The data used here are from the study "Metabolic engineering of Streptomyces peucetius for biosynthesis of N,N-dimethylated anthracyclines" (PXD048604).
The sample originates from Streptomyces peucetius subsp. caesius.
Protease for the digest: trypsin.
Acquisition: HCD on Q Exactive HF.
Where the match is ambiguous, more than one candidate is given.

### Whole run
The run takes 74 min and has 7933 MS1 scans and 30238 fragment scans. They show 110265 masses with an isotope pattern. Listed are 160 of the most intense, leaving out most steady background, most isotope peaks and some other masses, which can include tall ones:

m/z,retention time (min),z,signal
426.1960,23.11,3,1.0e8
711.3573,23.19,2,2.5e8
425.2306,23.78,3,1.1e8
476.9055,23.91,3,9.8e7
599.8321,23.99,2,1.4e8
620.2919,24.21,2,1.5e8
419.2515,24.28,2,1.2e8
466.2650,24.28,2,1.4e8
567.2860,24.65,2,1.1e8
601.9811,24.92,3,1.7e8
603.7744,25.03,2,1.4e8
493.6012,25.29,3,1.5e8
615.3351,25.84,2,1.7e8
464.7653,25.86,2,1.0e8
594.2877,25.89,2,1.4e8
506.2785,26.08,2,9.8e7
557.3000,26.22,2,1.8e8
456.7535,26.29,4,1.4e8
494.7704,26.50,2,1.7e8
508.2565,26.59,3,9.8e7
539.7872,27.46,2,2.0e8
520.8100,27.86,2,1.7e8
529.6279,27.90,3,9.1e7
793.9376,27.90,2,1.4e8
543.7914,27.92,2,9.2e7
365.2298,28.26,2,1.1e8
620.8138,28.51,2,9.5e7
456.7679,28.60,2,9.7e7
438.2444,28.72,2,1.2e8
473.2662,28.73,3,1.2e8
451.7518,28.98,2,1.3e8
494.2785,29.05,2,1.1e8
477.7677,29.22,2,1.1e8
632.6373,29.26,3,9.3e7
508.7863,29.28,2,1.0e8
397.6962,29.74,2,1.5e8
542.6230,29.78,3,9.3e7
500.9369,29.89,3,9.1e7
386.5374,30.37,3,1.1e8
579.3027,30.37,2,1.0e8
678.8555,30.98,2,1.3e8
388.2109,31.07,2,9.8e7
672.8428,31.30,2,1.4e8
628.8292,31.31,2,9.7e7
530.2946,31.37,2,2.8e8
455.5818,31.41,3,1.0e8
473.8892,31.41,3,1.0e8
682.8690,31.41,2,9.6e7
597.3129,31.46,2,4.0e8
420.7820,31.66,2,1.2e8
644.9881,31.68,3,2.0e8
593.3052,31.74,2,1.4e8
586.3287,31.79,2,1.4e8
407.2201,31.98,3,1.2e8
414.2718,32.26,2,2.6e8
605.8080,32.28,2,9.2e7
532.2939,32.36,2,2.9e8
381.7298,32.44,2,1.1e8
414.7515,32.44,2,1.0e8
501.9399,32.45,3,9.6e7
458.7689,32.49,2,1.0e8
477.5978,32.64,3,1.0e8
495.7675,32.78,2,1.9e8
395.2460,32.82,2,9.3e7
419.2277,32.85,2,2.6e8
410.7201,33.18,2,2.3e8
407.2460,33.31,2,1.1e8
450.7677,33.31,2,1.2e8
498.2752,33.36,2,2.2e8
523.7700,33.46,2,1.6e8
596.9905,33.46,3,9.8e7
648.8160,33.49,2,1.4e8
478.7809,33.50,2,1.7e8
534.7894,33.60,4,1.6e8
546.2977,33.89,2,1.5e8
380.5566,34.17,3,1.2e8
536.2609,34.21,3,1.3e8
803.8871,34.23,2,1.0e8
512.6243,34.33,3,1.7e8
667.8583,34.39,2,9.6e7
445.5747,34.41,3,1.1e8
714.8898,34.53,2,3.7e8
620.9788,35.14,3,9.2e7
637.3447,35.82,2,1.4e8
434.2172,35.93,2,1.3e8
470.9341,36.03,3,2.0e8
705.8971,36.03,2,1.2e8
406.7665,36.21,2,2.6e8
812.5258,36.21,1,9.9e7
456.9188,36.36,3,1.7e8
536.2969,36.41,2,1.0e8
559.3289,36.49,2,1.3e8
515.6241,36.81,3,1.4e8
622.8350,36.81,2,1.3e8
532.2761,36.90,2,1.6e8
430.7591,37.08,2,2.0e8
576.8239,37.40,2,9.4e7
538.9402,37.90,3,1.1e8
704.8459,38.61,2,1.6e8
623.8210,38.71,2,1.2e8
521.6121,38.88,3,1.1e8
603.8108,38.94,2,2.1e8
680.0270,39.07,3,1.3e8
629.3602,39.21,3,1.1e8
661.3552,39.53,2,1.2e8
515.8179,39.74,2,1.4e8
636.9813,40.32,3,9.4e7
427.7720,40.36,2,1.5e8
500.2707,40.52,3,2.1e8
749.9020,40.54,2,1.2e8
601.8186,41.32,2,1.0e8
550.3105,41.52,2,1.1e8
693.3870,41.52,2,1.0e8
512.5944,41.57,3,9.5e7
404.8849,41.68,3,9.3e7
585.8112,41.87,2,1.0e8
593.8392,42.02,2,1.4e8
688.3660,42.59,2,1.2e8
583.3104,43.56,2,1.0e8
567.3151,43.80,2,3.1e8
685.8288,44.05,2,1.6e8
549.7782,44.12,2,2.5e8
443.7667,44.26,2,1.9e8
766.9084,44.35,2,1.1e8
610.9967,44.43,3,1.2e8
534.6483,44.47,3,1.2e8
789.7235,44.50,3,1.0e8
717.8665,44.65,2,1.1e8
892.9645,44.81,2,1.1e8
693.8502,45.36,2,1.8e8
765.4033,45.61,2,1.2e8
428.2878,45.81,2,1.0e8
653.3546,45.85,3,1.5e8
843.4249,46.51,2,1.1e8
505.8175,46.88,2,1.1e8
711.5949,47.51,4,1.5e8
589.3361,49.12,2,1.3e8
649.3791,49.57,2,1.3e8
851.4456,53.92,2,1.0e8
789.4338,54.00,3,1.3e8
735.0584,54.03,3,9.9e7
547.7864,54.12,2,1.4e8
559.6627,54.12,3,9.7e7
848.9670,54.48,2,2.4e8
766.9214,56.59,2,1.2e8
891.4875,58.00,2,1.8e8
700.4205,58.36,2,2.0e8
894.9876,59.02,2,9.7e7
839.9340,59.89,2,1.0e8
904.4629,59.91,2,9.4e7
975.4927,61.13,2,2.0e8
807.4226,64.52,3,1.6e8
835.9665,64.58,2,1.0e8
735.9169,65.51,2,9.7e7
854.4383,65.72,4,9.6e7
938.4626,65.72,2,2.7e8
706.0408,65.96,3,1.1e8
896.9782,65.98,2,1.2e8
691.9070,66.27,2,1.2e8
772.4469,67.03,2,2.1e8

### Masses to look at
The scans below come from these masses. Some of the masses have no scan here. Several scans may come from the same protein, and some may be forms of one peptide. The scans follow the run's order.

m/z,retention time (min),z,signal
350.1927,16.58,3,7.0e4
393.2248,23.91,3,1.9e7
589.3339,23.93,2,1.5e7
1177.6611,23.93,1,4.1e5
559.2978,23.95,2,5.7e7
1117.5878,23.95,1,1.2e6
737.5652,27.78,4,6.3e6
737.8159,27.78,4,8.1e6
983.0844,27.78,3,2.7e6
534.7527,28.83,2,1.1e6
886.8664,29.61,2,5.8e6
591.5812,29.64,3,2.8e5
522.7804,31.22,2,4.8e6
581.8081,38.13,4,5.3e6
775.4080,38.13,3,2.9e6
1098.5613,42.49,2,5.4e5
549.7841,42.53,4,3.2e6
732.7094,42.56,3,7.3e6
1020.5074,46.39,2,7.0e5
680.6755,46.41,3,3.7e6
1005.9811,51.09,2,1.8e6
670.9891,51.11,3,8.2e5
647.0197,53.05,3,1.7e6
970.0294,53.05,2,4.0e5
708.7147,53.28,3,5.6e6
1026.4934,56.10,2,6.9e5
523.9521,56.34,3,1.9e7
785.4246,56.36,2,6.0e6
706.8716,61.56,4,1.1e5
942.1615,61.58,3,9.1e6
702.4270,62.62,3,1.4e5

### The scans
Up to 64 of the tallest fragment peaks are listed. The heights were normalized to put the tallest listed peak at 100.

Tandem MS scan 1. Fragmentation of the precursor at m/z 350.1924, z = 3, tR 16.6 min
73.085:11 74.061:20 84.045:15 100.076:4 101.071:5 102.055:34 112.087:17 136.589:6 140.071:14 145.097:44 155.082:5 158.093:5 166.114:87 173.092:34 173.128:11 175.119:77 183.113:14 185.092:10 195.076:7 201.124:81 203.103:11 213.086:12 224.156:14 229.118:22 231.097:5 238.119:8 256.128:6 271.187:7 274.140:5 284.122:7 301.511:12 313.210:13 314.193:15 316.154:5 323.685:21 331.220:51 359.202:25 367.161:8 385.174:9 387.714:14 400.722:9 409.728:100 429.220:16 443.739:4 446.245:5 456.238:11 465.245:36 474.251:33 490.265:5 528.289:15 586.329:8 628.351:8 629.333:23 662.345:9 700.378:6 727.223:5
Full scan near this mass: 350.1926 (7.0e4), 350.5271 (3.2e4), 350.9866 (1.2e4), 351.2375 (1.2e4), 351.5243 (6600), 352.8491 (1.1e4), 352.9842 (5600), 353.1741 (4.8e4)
Assigned peaks: y1 175.119; y2 331.220; y2^2+ 166.114; y3 446.245; y5^2+ 323.685; y6^2+ 359.202; y7^2+ 409.728; y8^2+ 474.251; b2 229.118; y1-17 158.093; y2-18 313.210; y2-17 314.193; y3-17 429.220; y4-17 528.289; y5-18 628.351; y5-17 629.333; y6-17 700.378; y7-18^2+ 400.722; y8-18^2+ 465.245; a2 201.124; int(TA-28) 145.097; int(TA-18) 155.082; int(TA) 173.092; int(ET-28) 203.103; int(ET-18) 213.086; int(ET) 231.097; int(TAT-18) 256.128; int(TAT) 274.140; imm T 74.061; imm E-18 84.045; imm E 102.055; imm R-17 112.087
Leading candidate: VETATVDRR isolated at M+2 [probable, 90%]
From: Elongation factor P (efp, A0ABY6I264)

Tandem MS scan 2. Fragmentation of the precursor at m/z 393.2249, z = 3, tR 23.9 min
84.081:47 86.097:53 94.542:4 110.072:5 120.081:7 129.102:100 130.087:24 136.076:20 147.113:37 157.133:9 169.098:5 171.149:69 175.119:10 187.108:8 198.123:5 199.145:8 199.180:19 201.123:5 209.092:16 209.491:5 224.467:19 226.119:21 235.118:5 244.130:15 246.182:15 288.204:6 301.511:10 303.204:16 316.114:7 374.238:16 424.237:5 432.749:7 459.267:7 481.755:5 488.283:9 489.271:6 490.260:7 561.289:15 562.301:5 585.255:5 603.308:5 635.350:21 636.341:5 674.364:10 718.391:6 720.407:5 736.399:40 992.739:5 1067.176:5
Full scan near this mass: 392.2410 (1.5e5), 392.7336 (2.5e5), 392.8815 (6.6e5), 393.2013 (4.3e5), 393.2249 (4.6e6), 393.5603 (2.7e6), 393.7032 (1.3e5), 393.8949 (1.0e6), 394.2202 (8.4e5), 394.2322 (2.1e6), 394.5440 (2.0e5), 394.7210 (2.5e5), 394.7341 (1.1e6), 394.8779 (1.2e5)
Assigned peaks: y1 147.113; y2 246.182; y3 303.204; y4 374.238; y5 488.283; y6 635.350; y7 736.399; y8^2+ 432.749; y9^2+ 490.260; b2 199.145; y1-18 129.102; y1-17 130.087; y7-18 718.391; y8-17^2+ 424.237; y9-17^2+ 481.755; a2 171.149; imm K-17 84.081; imm F 120.081
Leading candidate: VVDKTFNAGVK [secure, 99%]
From: Elongation factor P (efp, A0ABY6I264)

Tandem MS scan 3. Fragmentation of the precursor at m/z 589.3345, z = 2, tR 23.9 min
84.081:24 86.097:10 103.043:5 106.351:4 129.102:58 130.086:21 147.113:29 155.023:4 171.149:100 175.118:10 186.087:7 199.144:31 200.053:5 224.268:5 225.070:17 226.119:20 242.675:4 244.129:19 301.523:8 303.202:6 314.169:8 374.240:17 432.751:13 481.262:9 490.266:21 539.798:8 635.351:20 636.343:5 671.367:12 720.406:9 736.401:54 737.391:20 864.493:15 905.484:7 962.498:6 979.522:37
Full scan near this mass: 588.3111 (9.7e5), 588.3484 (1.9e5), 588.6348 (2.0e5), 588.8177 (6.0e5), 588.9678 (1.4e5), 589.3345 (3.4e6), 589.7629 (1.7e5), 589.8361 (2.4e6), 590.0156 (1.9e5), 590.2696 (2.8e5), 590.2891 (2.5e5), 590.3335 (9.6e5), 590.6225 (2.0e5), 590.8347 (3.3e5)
The same neutral mass as scan 2, in a different charge state and at about the same time. Shared peaks include that scan's b2, y1, y3, y4, y6, y7, y8^2+ and y9^2+.
Assigned peaks: y1 147.113; y3 303.202; y4 374.240; y6 635.351; y7 736.401; y8 864.493; y8^2+ 432.751; y9 979.522; y9^2+ 490.266; y10^2+ 539.798; b2 199.144; b3 314.169; y1-18 129.102; y1-17 130.086; y9-17 962.498; y9-18^2+ 481.262; a2 171.149; int(NA) 186.087; int(DK) 244.129; imm K-17 84.081
Leading candidate: VVDKTFNAGVK [secure, 99%]
From: Elongation factor P (efp, A0ABY6I264)

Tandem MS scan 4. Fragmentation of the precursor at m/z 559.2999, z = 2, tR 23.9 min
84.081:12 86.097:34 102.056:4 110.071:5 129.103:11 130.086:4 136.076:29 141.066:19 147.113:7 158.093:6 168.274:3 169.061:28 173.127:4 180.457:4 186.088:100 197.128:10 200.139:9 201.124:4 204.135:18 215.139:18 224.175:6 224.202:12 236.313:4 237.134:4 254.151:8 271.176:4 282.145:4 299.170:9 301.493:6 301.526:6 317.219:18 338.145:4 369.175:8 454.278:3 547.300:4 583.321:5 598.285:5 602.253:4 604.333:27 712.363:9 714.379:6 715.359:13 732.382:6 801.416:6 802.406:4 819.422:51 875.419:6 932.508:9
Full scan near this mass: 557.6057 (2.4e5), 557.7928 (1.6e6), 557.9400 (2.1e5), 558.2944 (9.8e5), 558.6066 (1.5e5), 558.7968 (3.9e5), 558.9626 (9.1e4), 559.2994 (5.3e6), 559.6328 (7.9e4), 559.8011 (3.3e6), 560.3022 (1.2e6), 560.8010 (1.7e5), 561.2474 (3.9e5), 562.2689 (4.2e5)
Assigned peaks: y1 147.113; y2 204.135; y3 317.219; y6 604.333; y7 732.382; y8 819.422; y9 932.508; b2 186.088; b3 299.170; y1-18 129.103; y1-17 130.086; y7-18 714.379; y7-17 715.359; y8-18 801.416; y8-17 802.406; b2-17 169.061; b3-17 282.145; b4-17 369.175; a2 158.093; a3 271.176; int(IS-28) 173.127; int(IS) 201.124; imm K-17 84.081; imm L/I 86.097; imm E 102.056
Leading candidate: ANISQGTELGK [secure, 99%]
From: Adenylate kinase (adk, A0ABY6IA72)

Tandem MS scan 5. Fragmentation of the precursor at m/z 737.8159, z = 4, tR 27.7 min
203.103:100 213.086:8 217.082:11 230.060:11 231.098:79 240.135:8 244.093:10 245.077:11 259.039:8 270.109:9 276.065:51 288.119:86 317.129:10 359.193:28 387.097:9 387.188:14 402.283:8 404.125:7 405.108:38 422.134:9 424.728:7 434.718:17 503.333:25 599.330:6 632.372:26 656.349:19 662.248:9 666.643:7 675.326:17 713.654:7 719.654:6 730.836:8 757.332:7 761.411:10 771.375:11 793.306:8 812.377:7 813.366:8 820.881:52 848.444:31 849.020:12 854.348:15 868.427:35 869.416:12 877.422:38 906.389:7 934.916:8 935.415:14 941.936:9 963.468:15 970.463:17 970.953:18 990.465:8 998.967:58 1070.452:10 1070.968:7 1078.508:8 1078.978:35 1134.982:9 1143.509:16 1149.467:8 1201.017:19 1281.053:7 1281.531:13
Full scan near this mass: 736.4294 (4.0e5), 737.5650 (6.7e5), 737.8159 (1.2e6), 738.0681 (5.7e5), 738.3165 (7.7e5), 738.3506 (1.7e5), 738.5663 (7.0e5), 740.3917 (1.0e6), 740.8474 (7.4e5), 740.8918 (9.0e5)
Assigned peaks: y3 402.283; y4 503.333; y5 632.372; y6 761.411; y7 848.444; y7^2+ 424.728; y8 963.468; y9 1078.508; y11^2+ 675.326; y13^2+ 820.881; y14^2+ 877.422; y15^2+ 941.936; y16^2+ 970.463; y17^2+ 998.967; y18^2+ 1078.978; y18^3+ 719.654; y19^2+ 1143.509; y20^2+ 1201.017; y21^2+ 1281.053; y21^3+ 854.348; y23^3+ 906.389; b2 231.098; b3 288.119; b4 387.188; b6 662.248; y12-17^2+ 730.836; y13-17^2+ 812.377; y14-18^2+ 868.427; y17-17^2+ 990.465; y18-17^2+ 1070.452; y19-17^2+ 1134.982; b2-18 213.086; b3-18 270.109; a2 203.103; a4 359.193; int(SE) 217.082; int(GGE) 244.093; int(DE) 245.077; int(C(cam)D) 276.065; int(GVC(cam)) 317.129; int(C(cam)DE-18) 387.097; int(EC(cam)GG) 404.125; int(C(cam)DE) 405.108
Leading candidate: TEGVC(cam)DEC(cam)GGELYQRDDDSEETVRK isolated at M+1 [secure, 99%]
From: Adenylate kinase (adk, A0ABY6IA72)

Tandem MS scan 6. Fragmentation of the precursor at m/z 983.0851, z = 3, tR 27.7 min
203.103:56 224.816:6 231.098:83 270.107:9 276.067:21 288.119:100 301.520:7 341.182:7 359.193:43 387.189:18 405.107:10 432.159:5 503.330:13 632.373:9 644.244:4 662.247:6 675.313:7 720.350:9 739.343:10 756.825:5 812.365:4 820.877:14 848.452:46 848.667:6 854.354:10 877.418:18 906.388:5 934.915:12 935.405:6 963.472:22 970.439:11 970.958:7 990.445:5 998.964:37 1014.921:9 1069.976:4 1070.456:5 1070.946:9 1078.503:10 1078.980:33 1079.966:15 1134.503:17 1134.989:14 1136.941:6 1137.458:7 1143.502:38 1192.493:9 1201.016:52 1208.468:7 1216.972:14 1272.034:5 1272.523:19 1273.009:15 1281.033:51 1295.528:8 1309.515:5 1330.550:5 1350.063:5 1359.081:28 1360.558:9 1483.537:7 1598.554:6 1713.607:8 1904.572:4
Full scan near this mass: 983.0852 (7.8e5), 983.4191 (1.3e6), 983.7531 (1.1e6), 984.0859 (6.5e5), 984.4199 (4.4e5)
Assigned peaks: y4 503.330; y5 632.373; y7 848.452; y8 963.472; y9 1078.503; y11^2+ 675.313; y12^2+ 739.343; y13^2+ 820.877; y14^2+ 877.418; y17^2+ 998.964; y18^2+ 1078.980; y19^2+ 1143.502; y20^2+ 1201.016; y21^2+ 1281.033; y22^2+ 1330.550; y23^2+ 1359.081; y23^3+ 906.388; b2 231.098; b3 288.119; b4 387.189; b6 662.247; y13-17^2+ 812.365; y17-17^2+ 990.445; y18-18^2+ 1069.976; y18-17^2+ 1070.456; y19-18^2+ 1134.503; y19-17^2+ 1134.989; y20-17^2+ 1192.493; y21-18^2+ 1272.034; y21-17^2+ 1272.523; y23-18^2+ 1350.063; b3-18 270.107; b6-18 644.244; a2 203.103; a4 359.193; int(C(cam)D) 276.067; int(C(cam)DE) 405.107
Leading candidate: TEGVC(cam)DEC(cam)GGELYQRDDDSEETVRK [secure, 99%]
From: Adenylate kinase (adk, A0ABY6IA72)

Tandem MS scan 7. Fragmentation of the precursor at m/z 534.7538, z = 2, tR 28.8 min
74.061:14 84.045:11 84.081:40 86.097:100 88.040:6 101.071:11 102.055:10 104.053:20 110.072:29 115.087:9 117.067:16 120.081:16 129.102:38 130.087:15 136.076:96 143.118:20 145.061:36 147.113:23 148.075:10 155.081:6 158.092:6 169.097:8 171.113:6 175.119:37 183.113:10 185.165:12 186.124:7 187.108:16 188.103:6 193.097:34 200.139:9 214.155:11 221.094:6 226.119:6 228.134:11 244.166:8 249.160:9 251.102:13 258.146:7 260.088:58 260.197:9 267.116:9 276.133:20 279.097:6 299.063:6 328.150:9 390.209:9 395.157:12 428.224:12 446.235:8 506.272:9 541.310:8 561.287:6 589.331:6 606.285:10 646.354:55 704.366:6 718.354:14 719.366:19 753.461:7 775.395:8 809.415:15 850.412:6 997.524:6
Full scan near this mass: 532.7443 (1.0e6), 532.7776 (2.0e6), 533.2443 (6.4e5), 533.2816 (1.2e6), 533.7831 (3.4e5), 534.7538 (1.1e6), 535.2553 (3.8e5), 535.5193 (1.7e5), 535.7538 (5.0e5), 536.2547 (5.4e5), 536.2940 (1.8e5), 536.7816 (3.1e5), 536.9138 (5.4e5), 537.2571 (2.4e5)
Assigned peaks: -
Leading candidate: no peptide assigned

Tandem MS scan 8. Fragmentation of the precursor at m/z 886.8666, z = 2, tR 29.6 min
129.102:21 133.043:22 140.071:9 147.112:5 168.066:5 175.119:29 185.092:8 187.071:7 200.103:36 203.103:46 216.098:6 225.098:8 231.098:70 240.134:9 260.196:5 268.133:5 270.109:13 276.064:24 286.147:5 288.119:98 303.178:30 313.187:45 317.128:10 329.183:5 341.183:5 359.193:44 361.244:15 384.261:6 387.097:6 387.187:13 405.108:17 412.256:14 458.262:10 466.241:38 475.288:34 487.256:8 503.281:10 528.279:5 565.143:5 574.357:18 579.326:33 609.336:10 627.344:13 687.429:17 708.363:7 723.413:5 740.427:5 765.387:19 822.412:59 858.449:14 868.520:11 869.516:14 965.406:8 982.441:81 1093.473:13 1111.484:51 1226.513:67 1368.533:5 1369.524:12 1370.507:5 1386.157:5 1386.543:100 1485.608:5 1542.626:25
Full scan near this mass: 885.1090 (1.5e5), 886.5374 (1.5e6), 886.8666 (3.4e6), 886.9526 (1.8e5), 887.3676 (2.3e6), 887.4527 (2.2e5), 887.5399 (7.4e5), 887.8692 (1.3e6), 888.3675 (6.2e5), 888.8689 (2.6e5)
Relative to scan 6, this peptide measures about 1174.51 Da lighter. Shared peaks include scan 6's b2, b3 and b4.
Assigned peaks: y1 175.119; y2 303.178; y3 466.241; y4 579.326; y5 708.363; y6 765.387; y7 822.412; y8 982.441; y9 1111.484; y10 1226.513; y11 1386.543; y12 1485.608; y13 1542.626; b2 231.098; b3 288.119; b4 387.187; y8-17 965.406; y9-18 1093.473; y11-18 1368.533; y11-17 1369.524; b3-18 270.109; a2 203.103; a4 359.193; int(EG) 187.071; int(C(cam)D) 276.064; int(GVC(cam)) 317.128; int(C(cam)DE-18) 387.097; int(C(cam)DE) 405.108; imm C(cam) 133.043
Leading candidate: TEGVC(cam)DEC(cam)GGELYQR [secure, 99%]
From: Adenylate kinase (adk, A0ABY6IA72)

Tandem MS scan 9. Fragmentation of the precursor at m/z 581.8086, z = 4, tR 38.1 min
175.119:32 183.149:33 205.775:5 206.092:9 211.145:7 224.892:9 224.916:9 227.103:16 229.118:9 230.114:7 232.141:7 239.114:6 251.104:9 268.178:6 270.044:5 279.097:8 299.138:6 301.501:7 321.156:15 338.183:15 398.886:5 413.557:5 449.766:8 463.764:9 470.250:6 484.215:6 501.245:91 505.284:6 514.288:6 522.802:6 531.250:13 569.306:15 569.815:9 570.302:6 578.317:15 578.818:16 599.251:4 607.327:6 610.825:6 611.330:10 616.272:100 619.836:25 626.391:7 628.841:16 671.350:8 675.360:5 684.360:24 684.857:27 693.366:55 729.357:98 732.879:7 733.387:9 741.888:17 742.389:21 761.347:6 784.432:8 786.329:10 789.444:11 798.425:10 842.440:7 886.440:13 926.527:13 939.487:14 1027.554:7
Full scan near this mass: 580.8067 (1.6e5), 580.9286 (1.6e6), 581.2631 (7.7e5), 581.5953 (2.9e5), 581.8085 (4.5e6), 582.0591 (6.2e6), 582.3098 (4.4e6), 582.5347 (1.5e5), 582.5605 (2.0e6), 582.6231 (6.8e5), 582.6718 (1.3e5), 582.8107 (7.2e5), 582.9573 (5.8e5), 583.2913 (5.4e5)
Assigned peaks: y1 175.119; y2 338.183; y3 501.245; y4 616.272; y5 729.357; y6 842.440; y7 939.487; y7^2+ 470.250; b7 926.527; b7^2+ 463.764; b8^2+ 514.288; b9^2+ 578.317; b10^2+ 628.841; b11^2+ 693.366; b12^2+ 741.888; b13^2+ 798.425; y2-17 321.156; y3-17 484.215; y4-17 599.251; b2-17 268.178; b8-18^2+ 505.284; b9-18^2+ 569.306; b10-18^2+ 619.836; b11-18^2+ 684.360; b12-18^2+ 732.879; int(PI-28) 183.149; int(PI) 211.145; int(EP) 227.103; int(EV) 229.118; int(TQ) 230.114; int(HT) 239.114; int(DY-28) 251.104; int(DY) 279.097; b9^2+ isotope 578.818; b11-18^2+ isotope 684.857; b12-18^2+ isotope 733.387; b12^2+ isotope 742.389
Leading candidate: KRLEVYHTQTEPIIDYYR [secure, 99%]
From: Adenylate kinase (adk, A0ABY6IA72)

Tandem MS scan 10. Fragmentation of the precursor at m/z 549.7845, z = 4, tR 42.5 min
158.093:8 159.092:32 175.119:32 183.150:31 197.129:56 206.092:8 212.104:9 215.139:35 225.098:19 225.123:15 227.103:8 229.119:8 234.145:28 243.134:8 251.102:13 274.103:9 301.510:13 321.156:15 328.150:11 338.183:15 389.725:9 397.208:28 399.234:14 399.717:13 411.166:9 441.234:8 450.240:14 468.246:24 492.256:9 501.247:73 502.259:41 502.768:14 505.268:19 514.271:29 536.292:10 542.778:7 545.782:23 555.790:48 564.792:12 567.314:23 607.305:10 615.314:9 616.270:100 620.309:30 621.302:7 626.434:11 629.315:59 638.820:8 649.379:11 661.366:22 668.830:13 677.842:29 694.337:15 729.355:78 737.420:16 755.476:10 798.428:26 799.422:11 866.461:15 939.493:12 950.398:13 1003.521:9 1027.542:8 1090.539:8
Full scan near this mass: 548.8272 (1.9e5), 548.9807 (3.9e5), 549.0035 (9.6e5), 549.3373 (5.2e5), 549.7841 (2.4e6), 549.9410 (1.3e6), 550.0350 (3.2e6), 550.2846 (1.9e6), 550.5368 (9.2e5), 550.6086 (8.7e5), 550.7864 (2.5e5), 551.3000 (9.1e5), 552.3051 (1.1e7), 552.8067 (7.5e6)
Against scan 9, this peptide measures about 128.10 Da lighter. Shared peaks include that scan's y1, y2, y3, y4, y5 and y7. Moved by the same mass, divided by the ion's charge: that scan's b7 to 798.428 (b6 here), b7^2+ to 399.717 (b6^2+ here), b8^2+ to 450.240 (b7^2+ here), b9^2+ to 514.271 (b8^2+ here), b10^2+ to 564.792 (b9^2+ here).
Assigned peaks: y1 175.119; y2 338.183; y3 501.247; y4 616.270; y5 729.355; y7 939.493; b3 399.234; b5 661.366; b6 798.428; b6^2+ 399.717; b7^2+ 450.240; b8 1027.542; b8^2+ 514.271; b9^2+ 564.792; b10^2+ 629.315; b11^2+ 677.842; b15^3+ 620.309; y1-17 158.093; y2-17 321.156; b7-18^2+ 441.234; b8-18^2+ 505.268; b9-18^2+ 555.790; b11-18^2+ 668.830; int(LE-28) 215.139; int(LE-18) 225.123; int(EP) 227.103; int(EV) 229.119; int(LE) 243.134; int(TEP) 328.150
Leading candidate: RLEVYHTQTEPIIDYYR [secure, 99%]
From: Adenylate kinase (adk, A0ABY6IA72)

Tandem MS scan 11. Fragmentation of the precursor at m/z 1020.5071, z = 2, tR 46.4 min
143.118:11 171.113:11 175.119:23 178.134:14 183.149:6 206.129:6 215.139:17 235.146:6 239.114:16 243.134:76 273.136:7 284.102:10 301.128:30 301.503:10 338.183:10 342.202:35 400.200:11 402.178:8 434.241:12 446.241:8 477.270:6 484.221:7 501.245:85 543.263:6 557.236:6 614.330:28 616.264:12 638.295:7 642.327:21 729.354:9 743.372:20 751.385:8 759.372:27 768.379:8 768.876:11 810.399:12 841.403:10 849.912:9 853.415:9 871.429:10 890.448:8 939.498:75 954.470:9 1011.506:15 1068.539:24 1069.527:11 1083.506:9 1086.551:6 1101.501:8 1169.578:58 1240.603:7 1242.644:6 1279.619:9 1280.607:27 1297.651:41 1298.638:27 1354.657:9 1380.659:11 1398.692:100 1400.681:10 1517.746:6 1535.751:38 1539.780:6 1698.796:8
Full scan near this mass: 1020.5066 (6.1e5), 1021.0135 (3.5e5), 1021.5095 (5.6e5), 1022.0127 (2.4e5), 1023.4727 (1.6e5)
Against scan 10, this peptide measures about 156.11 Da lighter. Recurring here: scan 10's y1, y2, y3, y5 and y7. Moved by the same mass: scan 10's b6 to 642.327 (b5 here), b8 to 871.429 (b7 here).
Assigned peaks: y1 175.119; y2 338.183; y3 501.245; y5 729.354; y7 939.498; y8 1068.539; y9 1169.578; y10 1297.651; y11 1398.692; y12 1535.751; y12^2+ 768.379; y13 1698.796; y13^2+ 849.912; b2 243.134; b3 342.202; b5 642.327; b6 743.372; b7 871.429; b13 1539.780; y3-17 484.221; y10-18 1279.619; y10-17 1280.607; y12-18 1517.746; y12-18^2+ 759.372; y13-17^2+ 841.403; y14-18^2+ 890.448; b7-18 853.415; b8-18 954.470; b9-18 1083.506; a2 215.139; a5 614.330; prec-18^2+ 1011.506; int(HT) 239.114; int(YH-28) 273.136; int(YH) 301.128; int(VYH) 400.200; int(YHT) 402.178; y12^2+ isotope 768.876
Leading candidate: LEVYHTQTEPIIDYYR [secure, 99%]
From: Adenylate kinase (adk, A0ABY6IA72)

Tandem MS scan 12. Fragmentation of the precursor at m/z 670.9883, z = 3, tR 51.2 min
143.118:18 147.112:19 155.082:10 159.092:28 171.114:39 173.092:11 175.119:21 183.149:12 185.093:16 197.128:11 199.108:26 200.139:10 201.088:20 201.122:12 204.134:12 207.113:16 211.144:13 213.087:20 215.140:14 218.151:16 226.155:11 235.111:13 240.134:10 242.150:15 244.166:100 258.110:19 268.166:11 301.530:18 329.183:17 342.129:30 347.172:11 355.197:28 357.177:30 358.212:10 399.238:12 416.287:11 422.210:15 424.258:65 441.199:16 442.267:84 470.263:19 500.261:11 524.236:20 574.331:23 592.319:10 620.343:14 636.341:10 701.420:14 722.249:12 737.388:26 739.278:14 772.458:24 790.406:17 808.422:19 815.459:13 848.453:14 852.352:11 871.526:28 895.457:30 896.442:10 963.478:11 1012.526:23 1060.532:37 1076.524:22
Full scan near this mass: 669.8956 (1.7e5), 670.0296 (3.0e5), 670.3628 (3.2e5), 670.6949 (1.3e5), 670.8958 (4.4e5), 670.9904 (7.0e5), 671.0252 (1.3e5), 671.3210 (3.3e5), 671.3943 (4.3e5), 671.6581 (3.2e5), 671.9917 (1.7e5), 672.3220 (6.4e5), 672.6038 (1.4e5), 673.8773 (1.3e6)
Assigned peaks: y1 147.112; y2 218.151; y6 620.343; y8 848.453; y9 963.478; y10 1060.532; b2 235.111; b7 739.278; b8 852.352; y2-18 200.139; y2-17 201.122; b7-17 722.249; a2 207.113
Leading candidate: AYM(ox)DAGNLVPDEVTIGMAK [probable, 90%]
From: Adenylate kinase (adk, A0ABY6IA72)
Likely co-fragmented peptide: IGAEVVAGDILVGK (2+), giving b2 171.114; y2 204.134; b3 242.150; y4 416.287; b5 470.263; y7 701.420; y8 772.458; y9 871.526

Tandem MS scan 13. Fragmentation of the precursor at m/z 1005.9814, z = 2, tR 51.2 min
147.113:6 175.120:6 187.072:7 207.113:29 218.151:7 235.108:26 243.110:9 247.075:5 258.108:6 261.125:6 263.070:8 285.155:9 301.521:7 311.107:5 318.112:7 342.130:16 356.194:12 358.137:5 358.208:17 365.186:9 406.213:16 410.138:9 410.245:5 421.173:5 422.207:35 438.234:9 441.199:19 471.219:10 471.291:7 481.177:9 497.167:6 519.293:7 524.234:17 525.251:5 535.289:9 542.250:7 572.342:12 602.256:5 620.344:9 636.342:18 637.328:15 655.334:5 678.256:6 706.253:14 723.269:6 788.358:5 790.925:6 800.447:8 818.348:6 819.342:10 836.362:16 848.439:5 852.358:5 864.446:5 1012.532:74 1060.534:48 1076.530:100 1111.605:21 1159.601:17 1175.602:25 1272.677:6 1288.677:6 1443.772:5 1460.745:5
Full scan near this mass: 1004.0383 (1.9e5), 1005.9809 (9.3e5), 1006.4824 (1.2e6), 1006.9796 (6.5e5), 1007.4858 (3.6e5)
Same neutral mass as scan 12, at another charge and at about the same time. A modification may sit on another residue here, which would move the fragments between the two sites. Shared peaks include scan 12's b2, y1 and y2.
Assigned peaks: y1 147.113; y2 218.151; y3 365.186; y4 422.207; y5 535.289; y6 636.342; y8 864.446; y10 1076.530; y11 1175.602; y12 1288.677; b2 235.108; b4 481.177; b7 723.269; b8 836.362; y4-64 358.208; y5-64 471.291; y6-64 572.342; y8-64 800.447; y10-64 1012.532; y11-64 1111.605; b7-17 706.253; b8-18 818.348; b8-17 819.342; a2 207.113; int(DA) 187.072; int(AGN) 243.110; int(MD) 247.075; int(GNL) 285.155; int(MDA) 318.112; int(PDE) 342.130; int(AGNL) 356.194; int(DAGN) 358.137; int(YMD) 410.138; int(VPDE) 441.199; int(PDEVT) 542.250; int(PDEVTI) 655.334
Leading candidate: AYMDAGNLVPDEVTIGM(ox)AK [secure, 99%]
From: Adenylate kinase (adk, A0ABY6IA72)

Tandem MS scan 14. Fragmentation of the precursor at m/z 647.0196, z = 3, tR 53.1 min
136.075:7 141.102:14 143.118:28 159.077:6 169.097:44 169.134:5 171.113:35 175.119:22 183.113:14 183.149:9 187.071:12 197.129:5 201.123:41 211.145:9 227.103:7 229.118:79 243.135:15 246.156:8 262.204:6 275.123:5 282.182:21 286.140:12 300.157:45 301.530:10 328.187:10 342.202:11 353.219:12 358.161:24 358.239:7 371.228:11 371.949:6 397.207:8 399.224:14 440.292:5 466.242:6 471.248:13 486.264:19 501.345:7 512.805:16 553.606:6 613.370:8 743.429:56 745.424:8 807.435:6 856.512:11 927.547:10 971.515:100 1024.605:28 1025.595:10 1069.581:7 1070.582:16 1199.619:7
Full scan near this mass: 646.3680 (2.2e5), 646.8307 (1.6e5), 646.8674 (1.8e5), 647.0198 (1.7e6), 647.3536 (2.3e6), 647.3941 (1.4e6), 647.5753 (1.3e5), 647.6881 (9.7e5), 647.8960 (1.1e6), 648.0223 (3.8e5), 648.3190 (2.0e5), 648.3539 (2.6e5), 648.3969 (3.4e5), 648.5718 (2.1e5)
Assigned peaks: y1 175.119; y4 501.345; y6 745.424; y8 971.515; y8^2+ 486.264; y9 1070.582; y10 1199.619; b2 229.118; b3 300.157; b4 399.224; y5-17 613.370; a2 201.123; a4 371.228; int(DA-28) 159.077; int(VP-28) 169.134; int(DA) 187.071; int(VP) 197.129; int(PE) 227.103; int(LE) 243.135; int(DAV) 286.140; int(VLD) 328.187; int(LDL) 342.202; int(DLE) 358.161; int(LDLE) 471.248
Leading candidate: LDAVLDLEVPEDEVVKR [secure, 99%]
From: Adenylate kinase (adk, A0ABY6IA72)
Likely co-fragmented peptide: AVVPALPLADTVK (2+), giving b2 171.113; y7 743.429; y8 856.512; y9 927.547; y10 1024.605

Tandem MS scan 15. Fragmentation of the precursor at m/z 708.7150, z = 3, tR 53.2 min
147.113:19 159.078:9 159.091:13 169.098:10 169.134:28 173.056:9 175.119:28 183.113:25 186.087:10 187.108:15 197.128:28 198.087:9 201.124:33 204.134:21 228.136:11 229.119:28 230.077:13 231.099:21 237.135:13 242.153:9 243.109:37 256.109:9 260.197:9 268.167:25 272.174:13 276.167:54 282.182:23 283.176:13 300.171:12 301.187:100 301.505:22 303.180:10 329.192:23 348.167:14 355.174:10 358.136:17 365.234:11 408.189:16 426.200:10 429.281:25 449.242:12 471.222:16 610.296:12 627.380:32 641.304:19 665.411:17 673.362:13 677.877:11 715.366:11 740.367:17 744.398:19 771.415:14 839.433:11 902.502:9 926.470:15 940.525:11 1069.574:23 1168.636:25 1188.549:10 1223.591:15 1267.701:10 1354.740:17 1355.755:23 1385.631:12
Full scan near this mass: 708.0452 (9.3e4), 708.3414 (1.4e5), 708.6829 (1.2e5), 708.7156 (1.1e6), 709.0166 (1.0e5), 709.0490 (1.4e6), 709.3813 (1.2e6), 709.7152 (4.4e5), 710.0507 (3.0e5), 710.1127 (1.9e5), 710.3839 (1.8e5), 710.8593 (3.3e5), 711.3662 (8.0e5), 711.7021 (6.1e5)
Assigned peaks: y1 147.113; y2 204.134; y3 301.187; y4 429.281; y6 665.411; y8 940.525; y9 1069.574; y10 1168.636; y11 1267.701; y12 1354.740; y12^2+ 677.877; b2 229.119; b5 471.222; y2-17 187.108; y3-18 283.176; b15-18^2+ 839.433; a2 201.124; int(DGG) 230.077; int(GGQ) 243.109; int(DGGQ) 358.136; imm W 159.091; y12 isotope 1355.755
Leading candidate: LDGGQLWSVVEFQHVKPGK [secure, 99%]
From: Elongation factor P (efp, A0ABY6I264)

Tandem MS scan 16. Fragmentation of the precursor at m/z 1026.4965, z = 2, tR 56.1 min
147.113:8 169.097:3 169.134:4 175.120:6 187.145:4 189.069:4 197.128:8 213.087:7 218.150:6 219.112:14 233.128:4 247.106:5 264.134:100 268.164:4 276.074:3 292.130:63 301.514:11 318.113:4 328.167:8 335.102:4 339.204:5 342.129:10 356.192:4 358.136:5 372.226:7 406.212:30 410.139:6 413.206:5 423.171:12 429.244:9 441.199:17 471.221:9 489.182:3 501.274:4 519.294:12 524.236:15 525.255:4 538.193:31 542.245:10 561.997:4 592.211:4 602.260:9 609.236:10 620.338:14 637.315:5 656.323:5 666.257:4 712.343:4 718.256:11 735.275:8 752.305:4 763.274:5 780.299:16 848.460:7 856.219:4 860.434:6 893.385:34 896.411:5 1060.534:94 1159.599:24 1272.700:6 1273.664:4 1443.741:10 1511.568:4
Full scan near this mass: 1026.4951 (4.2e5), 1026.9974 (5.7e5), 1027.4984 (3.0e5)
Compared with scan 13, the neutral mass is about 41.03 Da heavier. Shared peaks include scan 13's y1 and y2. Moved by the same mass: scan 13's y3 to 406.212 (y4 here).
Assigned peaks: y1 147.113; y2 218.150; y4 406.212; y5 519.294; y6 620.338; y8 848.460; y10 1060.534; y11 1159.599; y12 1272.700; y14 1443.741; b2 292.130; b3 423.171; b4 538.193; b5 609.236; b6 666.257; b7 780.299; b8 893.385; b7-17 763.274; a2 264.134; a7 752.305; int(VP-28) 169.134; int(GM) 189.069; int(VP) 197.128; int(PD) 213.087; int(MDA) 318.113; int(PDE) 342.129; int(AGNL) 356.192; int(DAGN) 358.136; int(YMD) 410.139; int(VPDE) 441.199; int(PDEVT) 542.245
Leading candidate: (cam)-AYMDAGNLVPDEVTIGMAK [favoured, 75%]; or something else [outside chance, 25%]
From: Adenylate kinase (adk, A0ABY6IA72), if the peptide is right

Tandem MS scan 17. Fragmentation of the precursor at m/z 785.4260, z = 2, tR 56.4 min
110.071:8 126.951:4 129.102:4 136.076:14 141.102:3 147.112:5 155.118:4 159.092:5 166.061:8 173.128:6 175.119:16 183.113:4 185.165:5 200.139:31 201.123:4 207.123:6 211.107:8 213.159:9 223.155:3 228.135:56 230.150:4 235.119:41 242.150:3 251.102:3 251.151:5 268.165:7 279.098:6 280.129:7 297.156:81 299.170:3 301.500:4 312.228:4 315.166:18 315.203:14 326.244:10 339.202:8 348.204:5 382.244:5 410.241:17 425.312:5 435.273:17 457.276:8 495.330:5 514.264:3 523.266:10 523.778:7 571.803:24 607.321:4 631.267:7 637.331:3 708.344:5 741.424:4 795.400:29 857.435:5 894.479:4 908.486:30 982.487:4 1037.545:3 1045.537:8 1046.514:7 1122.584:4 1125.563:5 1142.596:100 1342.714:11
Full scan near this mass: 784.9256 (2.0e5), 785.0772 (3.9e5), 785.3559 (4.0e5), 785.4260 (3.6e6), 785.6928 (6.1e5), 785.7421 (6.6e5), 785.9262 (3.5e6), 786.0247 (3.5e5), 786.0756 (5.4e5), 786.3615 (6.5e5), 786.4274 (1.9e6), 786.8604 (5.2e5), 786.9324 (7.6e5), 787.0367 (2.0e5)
Assigned peaks: y1 175.119; y3 435.273; y5 607.321; y7 795.400; y8 908.486; y9 1045.537; y10 1142.596; y10^2+ 571.803; y12 1342.714; b2 228.135; b3 315.166; y10-17 1125.563; b2-17 211.107; b3-18 297.156; b4-18 410.241; a2 200.139; int(LS-28) 173.128; int(LS-18) 183.113; int(LS) 201.123; int(PH-28) 207.123; int(HI-28) 223.155; int(PH) 235.119; int(HI) 251.151; int(IPH) 348.204; imm H 110.071
Leading candidate: NLSIPHISTGDLFR [secure, 99%]
From: Adenylate kinase (adk, A0ABY6IA72)

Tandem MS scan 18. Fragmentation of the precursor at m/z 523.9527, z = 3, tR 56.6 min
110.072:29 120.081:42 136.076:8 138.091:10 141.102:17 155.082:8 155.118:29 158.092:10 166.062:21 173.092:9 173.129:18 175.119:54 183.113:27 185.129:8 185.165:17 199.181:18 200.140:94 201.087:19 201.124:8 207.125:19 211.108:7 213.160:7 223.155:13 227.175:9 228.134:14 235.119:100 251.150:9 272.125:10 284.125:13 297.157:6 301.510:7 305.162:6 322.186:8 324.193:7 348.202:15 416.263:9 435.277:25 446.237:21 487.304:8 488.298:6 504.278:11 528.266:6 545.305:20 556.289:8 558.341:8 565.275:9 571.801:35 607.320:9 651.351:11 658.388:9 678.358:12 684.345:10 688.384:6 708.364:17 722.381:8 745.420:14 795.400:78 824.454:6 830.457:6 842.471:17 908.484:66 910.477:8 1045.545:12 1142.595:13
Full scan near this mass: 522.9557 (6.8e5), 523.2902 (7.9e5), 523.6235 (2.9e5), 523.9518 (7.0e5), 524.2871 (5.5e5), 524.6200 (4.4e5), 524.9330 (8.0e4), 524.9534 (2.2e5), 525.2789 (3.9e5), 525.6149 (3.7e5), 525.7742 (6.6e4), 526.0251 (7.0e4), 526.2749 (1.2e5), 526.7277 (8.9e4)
The same neutral mass as scan 17, at another charge and at about the same time. Shared peaks include that scan's b2, y1, y5, y7, y8, y9, y10 and y10^2+.
Assigned peaks: y1 175.119; y2 322.186; y5 607.320; y6 708.364; y7 795.400; y8 908.484; y9 1045.545; y10 1142.595; y10^2+ 571.801; b2 228.134; y1-17 158.092; y2-17 305.162; y8-17^2+ 446.237; b2-17 211.108; b3-18 297.157; a2 200.140; int(LS-28) 173.129; int(LS-18) 183.113; int(LS) 201.124; int(PH-28) 207.125; int(HI-28) 223.155; int(PH) 235.119; int(HI) 251.150; int(IPH) 348.202; imm H 110.072; imm F 120.081
Leading candidate: NLSIPHISTGDLFR [secure, 99%]
From: Adenylate kinase (adk, A0ABY6IA72)

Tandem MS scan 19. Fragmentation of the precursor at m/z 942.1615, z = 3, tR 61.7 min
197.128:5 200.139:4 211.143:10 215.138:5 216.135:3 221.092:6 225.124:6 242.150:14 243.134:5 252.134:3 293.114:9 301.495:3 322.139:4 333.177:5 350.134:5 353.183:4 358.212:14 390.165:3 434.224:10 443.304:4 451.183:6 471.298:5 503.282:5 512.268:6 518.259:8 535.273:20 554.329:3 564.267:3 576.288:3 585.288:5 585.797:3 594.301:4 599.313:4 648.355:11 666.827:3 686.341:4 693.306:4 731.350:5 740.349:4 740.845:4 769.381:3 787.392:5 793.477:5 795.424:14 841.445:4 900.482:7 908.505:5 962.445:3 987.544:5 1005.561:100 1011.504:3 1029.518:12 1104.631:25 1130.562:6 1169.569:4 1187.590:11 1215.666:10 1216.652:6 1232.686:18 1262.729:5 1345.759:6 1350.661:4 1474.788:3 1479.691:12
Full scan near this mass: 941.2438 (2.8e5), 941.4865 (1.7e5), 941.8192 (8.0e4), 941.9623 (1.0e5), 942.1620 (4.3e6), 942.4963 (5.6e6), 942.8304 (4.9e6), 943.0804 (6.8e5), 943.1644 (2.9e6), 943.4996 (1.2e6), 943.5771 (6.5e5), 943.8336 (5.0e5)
Assigned peaks: y3 333.177; y4 434.224; y5 535.273; y6 648.355; y7 795.424; y8 908.505; y9 1005.561; y9^2+ 503.282; y10 1104.631; y11 1232.686; y12 1345.759; b5 390.165; b6 518.259; b8 686.341; b9 787.392; b10 900.482; b11 1029.518; b12 1130.562; b13 1187.590; b13^2+ 594.301; b14 1350.661; b15 1479.691; b15^2+ 740.349; y9-18 987.544; y11-17 1215.666; b9-18 769.381; b11-18 1011.504; b13-18 1169.569; b13-18^2+ 585.288; b14-18^2+ 666.827; b15-18^2+ 731.350; int(VP) 197.128; int(PL) 211.143; int(TL) 215.138; int(SK) 216.135; int(GY) 221.092; int(LE-18) 225.124; int(IQ) 242.150; int(LE) 243.134; int(YE) 293.114; int(TGY) 322.139; int(GYE) 350.134; int(PLF) 358.212; int(ETGY) 451.183; int(PLFI) 471.298; int(PATLE) 512.268; b15^2+ isotope 740.845
Leading candidate: STGGSKPATLETGYEIQVPLFITTGEK [secure, 99%]
From: Elongation factor P (efp, A0ABY6I264)

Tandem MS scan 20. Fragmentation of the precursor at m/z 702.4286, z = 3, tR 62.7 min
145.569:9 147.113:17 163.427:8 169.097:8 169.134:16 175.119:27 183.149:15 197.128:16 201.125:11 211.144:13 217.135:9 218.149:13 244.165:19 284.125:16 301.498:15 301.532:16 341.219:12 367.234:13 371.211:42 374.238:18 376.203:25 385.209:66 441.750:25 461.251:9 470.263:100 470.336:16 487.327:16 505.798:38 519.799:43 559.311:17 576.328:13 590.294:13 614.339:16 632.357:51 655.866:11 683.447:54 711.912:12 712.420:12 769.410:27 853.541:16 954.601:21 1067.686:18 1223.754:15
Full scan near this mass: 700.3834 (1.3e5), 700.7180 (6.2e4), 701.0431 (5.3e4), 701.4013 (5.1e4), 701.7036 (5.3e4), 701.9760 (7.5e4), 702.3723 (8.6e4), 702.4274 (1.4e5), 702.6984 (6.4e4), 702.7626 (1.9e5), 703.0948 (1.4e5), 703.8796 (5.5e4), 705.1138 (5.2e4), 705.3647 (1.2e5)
Assigned peaks: y1 147.113; y2 218.149; y4 374.238; y5 487.327; y5^2+ 244.165; y7 683.447; y9 853.541; y10 954.601; y11 1067.686; y13 1223.754; b6 632.357; b7 769.410; b7^2+ 385.209; b8^2+ 441.750; b9^2+ 470.263; b10^2+ 519.799; b11^2+ 576.328; b14^2+ 711.912; y2-17 201.125; b6-18 614.339; b7-18^2+ 376.203; b9-18^2+ 461.251; int(PV-28) 169.134; int(LP-28) 183.149; int(PV) 197.128; int(LP) 211.144; int(LGVA) 341.219; int(GLPV) 367.234; b14^2+ isotope 712.420
Leading candidate: RFGLASHLGVLTGLPVLGVAK [secure, 99%]

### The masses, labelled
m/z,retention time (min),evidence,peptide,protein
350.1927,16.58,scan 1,VETATVDRR isolated at M+2,efp
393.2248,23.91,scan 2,VVDKTFNAGVK,efp
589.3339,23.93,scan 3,VVDKTFNAGVK,efp
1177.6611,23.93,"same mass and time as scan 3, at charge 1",VVDKTFNAGVK,efp
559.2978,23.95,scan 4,ANISQGTELGK,adk
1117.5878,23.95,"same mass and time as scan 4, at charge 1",ANISQGTELGK,adk
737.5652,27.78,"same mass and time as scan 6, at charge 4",TEGVC(cam)DEC(cam)GGELYQRDDDSEETVRK,adk
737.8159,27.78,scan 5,TEGVC(cam)DEC(cam)GGELYQRDDDSEETVRK isolated at M+1,adk
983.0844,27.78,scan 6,TEGVC(cam)DEC(cam)GGELYQRDDDSEETVRK,adk
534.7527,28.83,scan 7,no label,-
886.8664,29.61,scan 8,TEGVC(cam)DEC(cam)GGELYQR,adk
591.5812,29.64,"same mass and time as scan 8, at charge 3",TEGVC(cam)DEC(cam)GGELYQR,adk
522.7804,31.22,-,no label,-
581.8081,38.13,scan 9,KRLEVYHTQTEPIIDYYR,adk
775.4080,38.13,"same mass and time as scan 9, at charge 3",KRLEVYHTQTEPIIDYYR,adk
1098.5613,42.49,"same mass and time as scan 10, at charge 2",RLEVYHTQTEPIIDYYR,adk
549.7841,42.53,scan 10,RLEVYHTQTEPIIDYYR,adk
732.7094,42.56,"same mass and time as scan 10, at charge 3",RLEVYHTQTEPIIDYYR,adk
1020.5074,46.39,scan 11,LEVYHTQTEPIIDYYR,adk
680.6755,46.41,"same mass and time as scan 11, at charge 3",LEVYHTQTEPIIDYYR,adk
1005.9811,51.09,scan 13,AYMDAGNLVPDEVTIGM(ox)AK,adk
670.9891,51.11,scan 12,AYM(ox)DAGNLVPDEVTIGMAK,adk
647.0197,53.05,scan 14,LDAVLDLEVPEDEVVKR,adk
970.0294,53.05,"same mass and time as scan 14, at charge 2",LDAVLDLEVPEDEVVKR,adk
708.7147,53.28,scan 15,LDGGQLWSVVEFQHVKPGK,efp
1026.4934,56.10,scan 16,(cam)-AYMDAGNLVPDEVTIGMAK (uncertain),"adk, if the peptide is right"
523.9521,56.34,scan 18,NLSIPHISTGDLFR,adk
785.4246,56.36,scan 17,NLSIPHISTGDLFR,adk
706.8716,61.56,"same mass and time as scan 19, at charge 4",STGGSKPATLETGYEIQVPLFITTGEK,efp
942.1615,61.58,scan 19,STGGSKPATLETGYEIQVPLFITTGEK,efp
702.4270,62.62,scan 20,RFGLASHLGVLTGLPVLGVAK,-

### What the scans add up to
- Scans 1, 2, 3, 15 and 19: 4 peptides of Elongation factor P (efp, A0ABY6I264). These scans cover residues 15-33, 50-69 and 146-172 of its 188 residues.
- Scans 4, 5, 6, 8, 9, 10, 11, 12, 13, 14, 17 and 18: 9 peptides of Adenylate kinase (adk, A0ABY6IA72). These scans cover residues 23-47, 51-69, 107-123 and 147-188 of its 221 residues. Scan 16 may belong here too.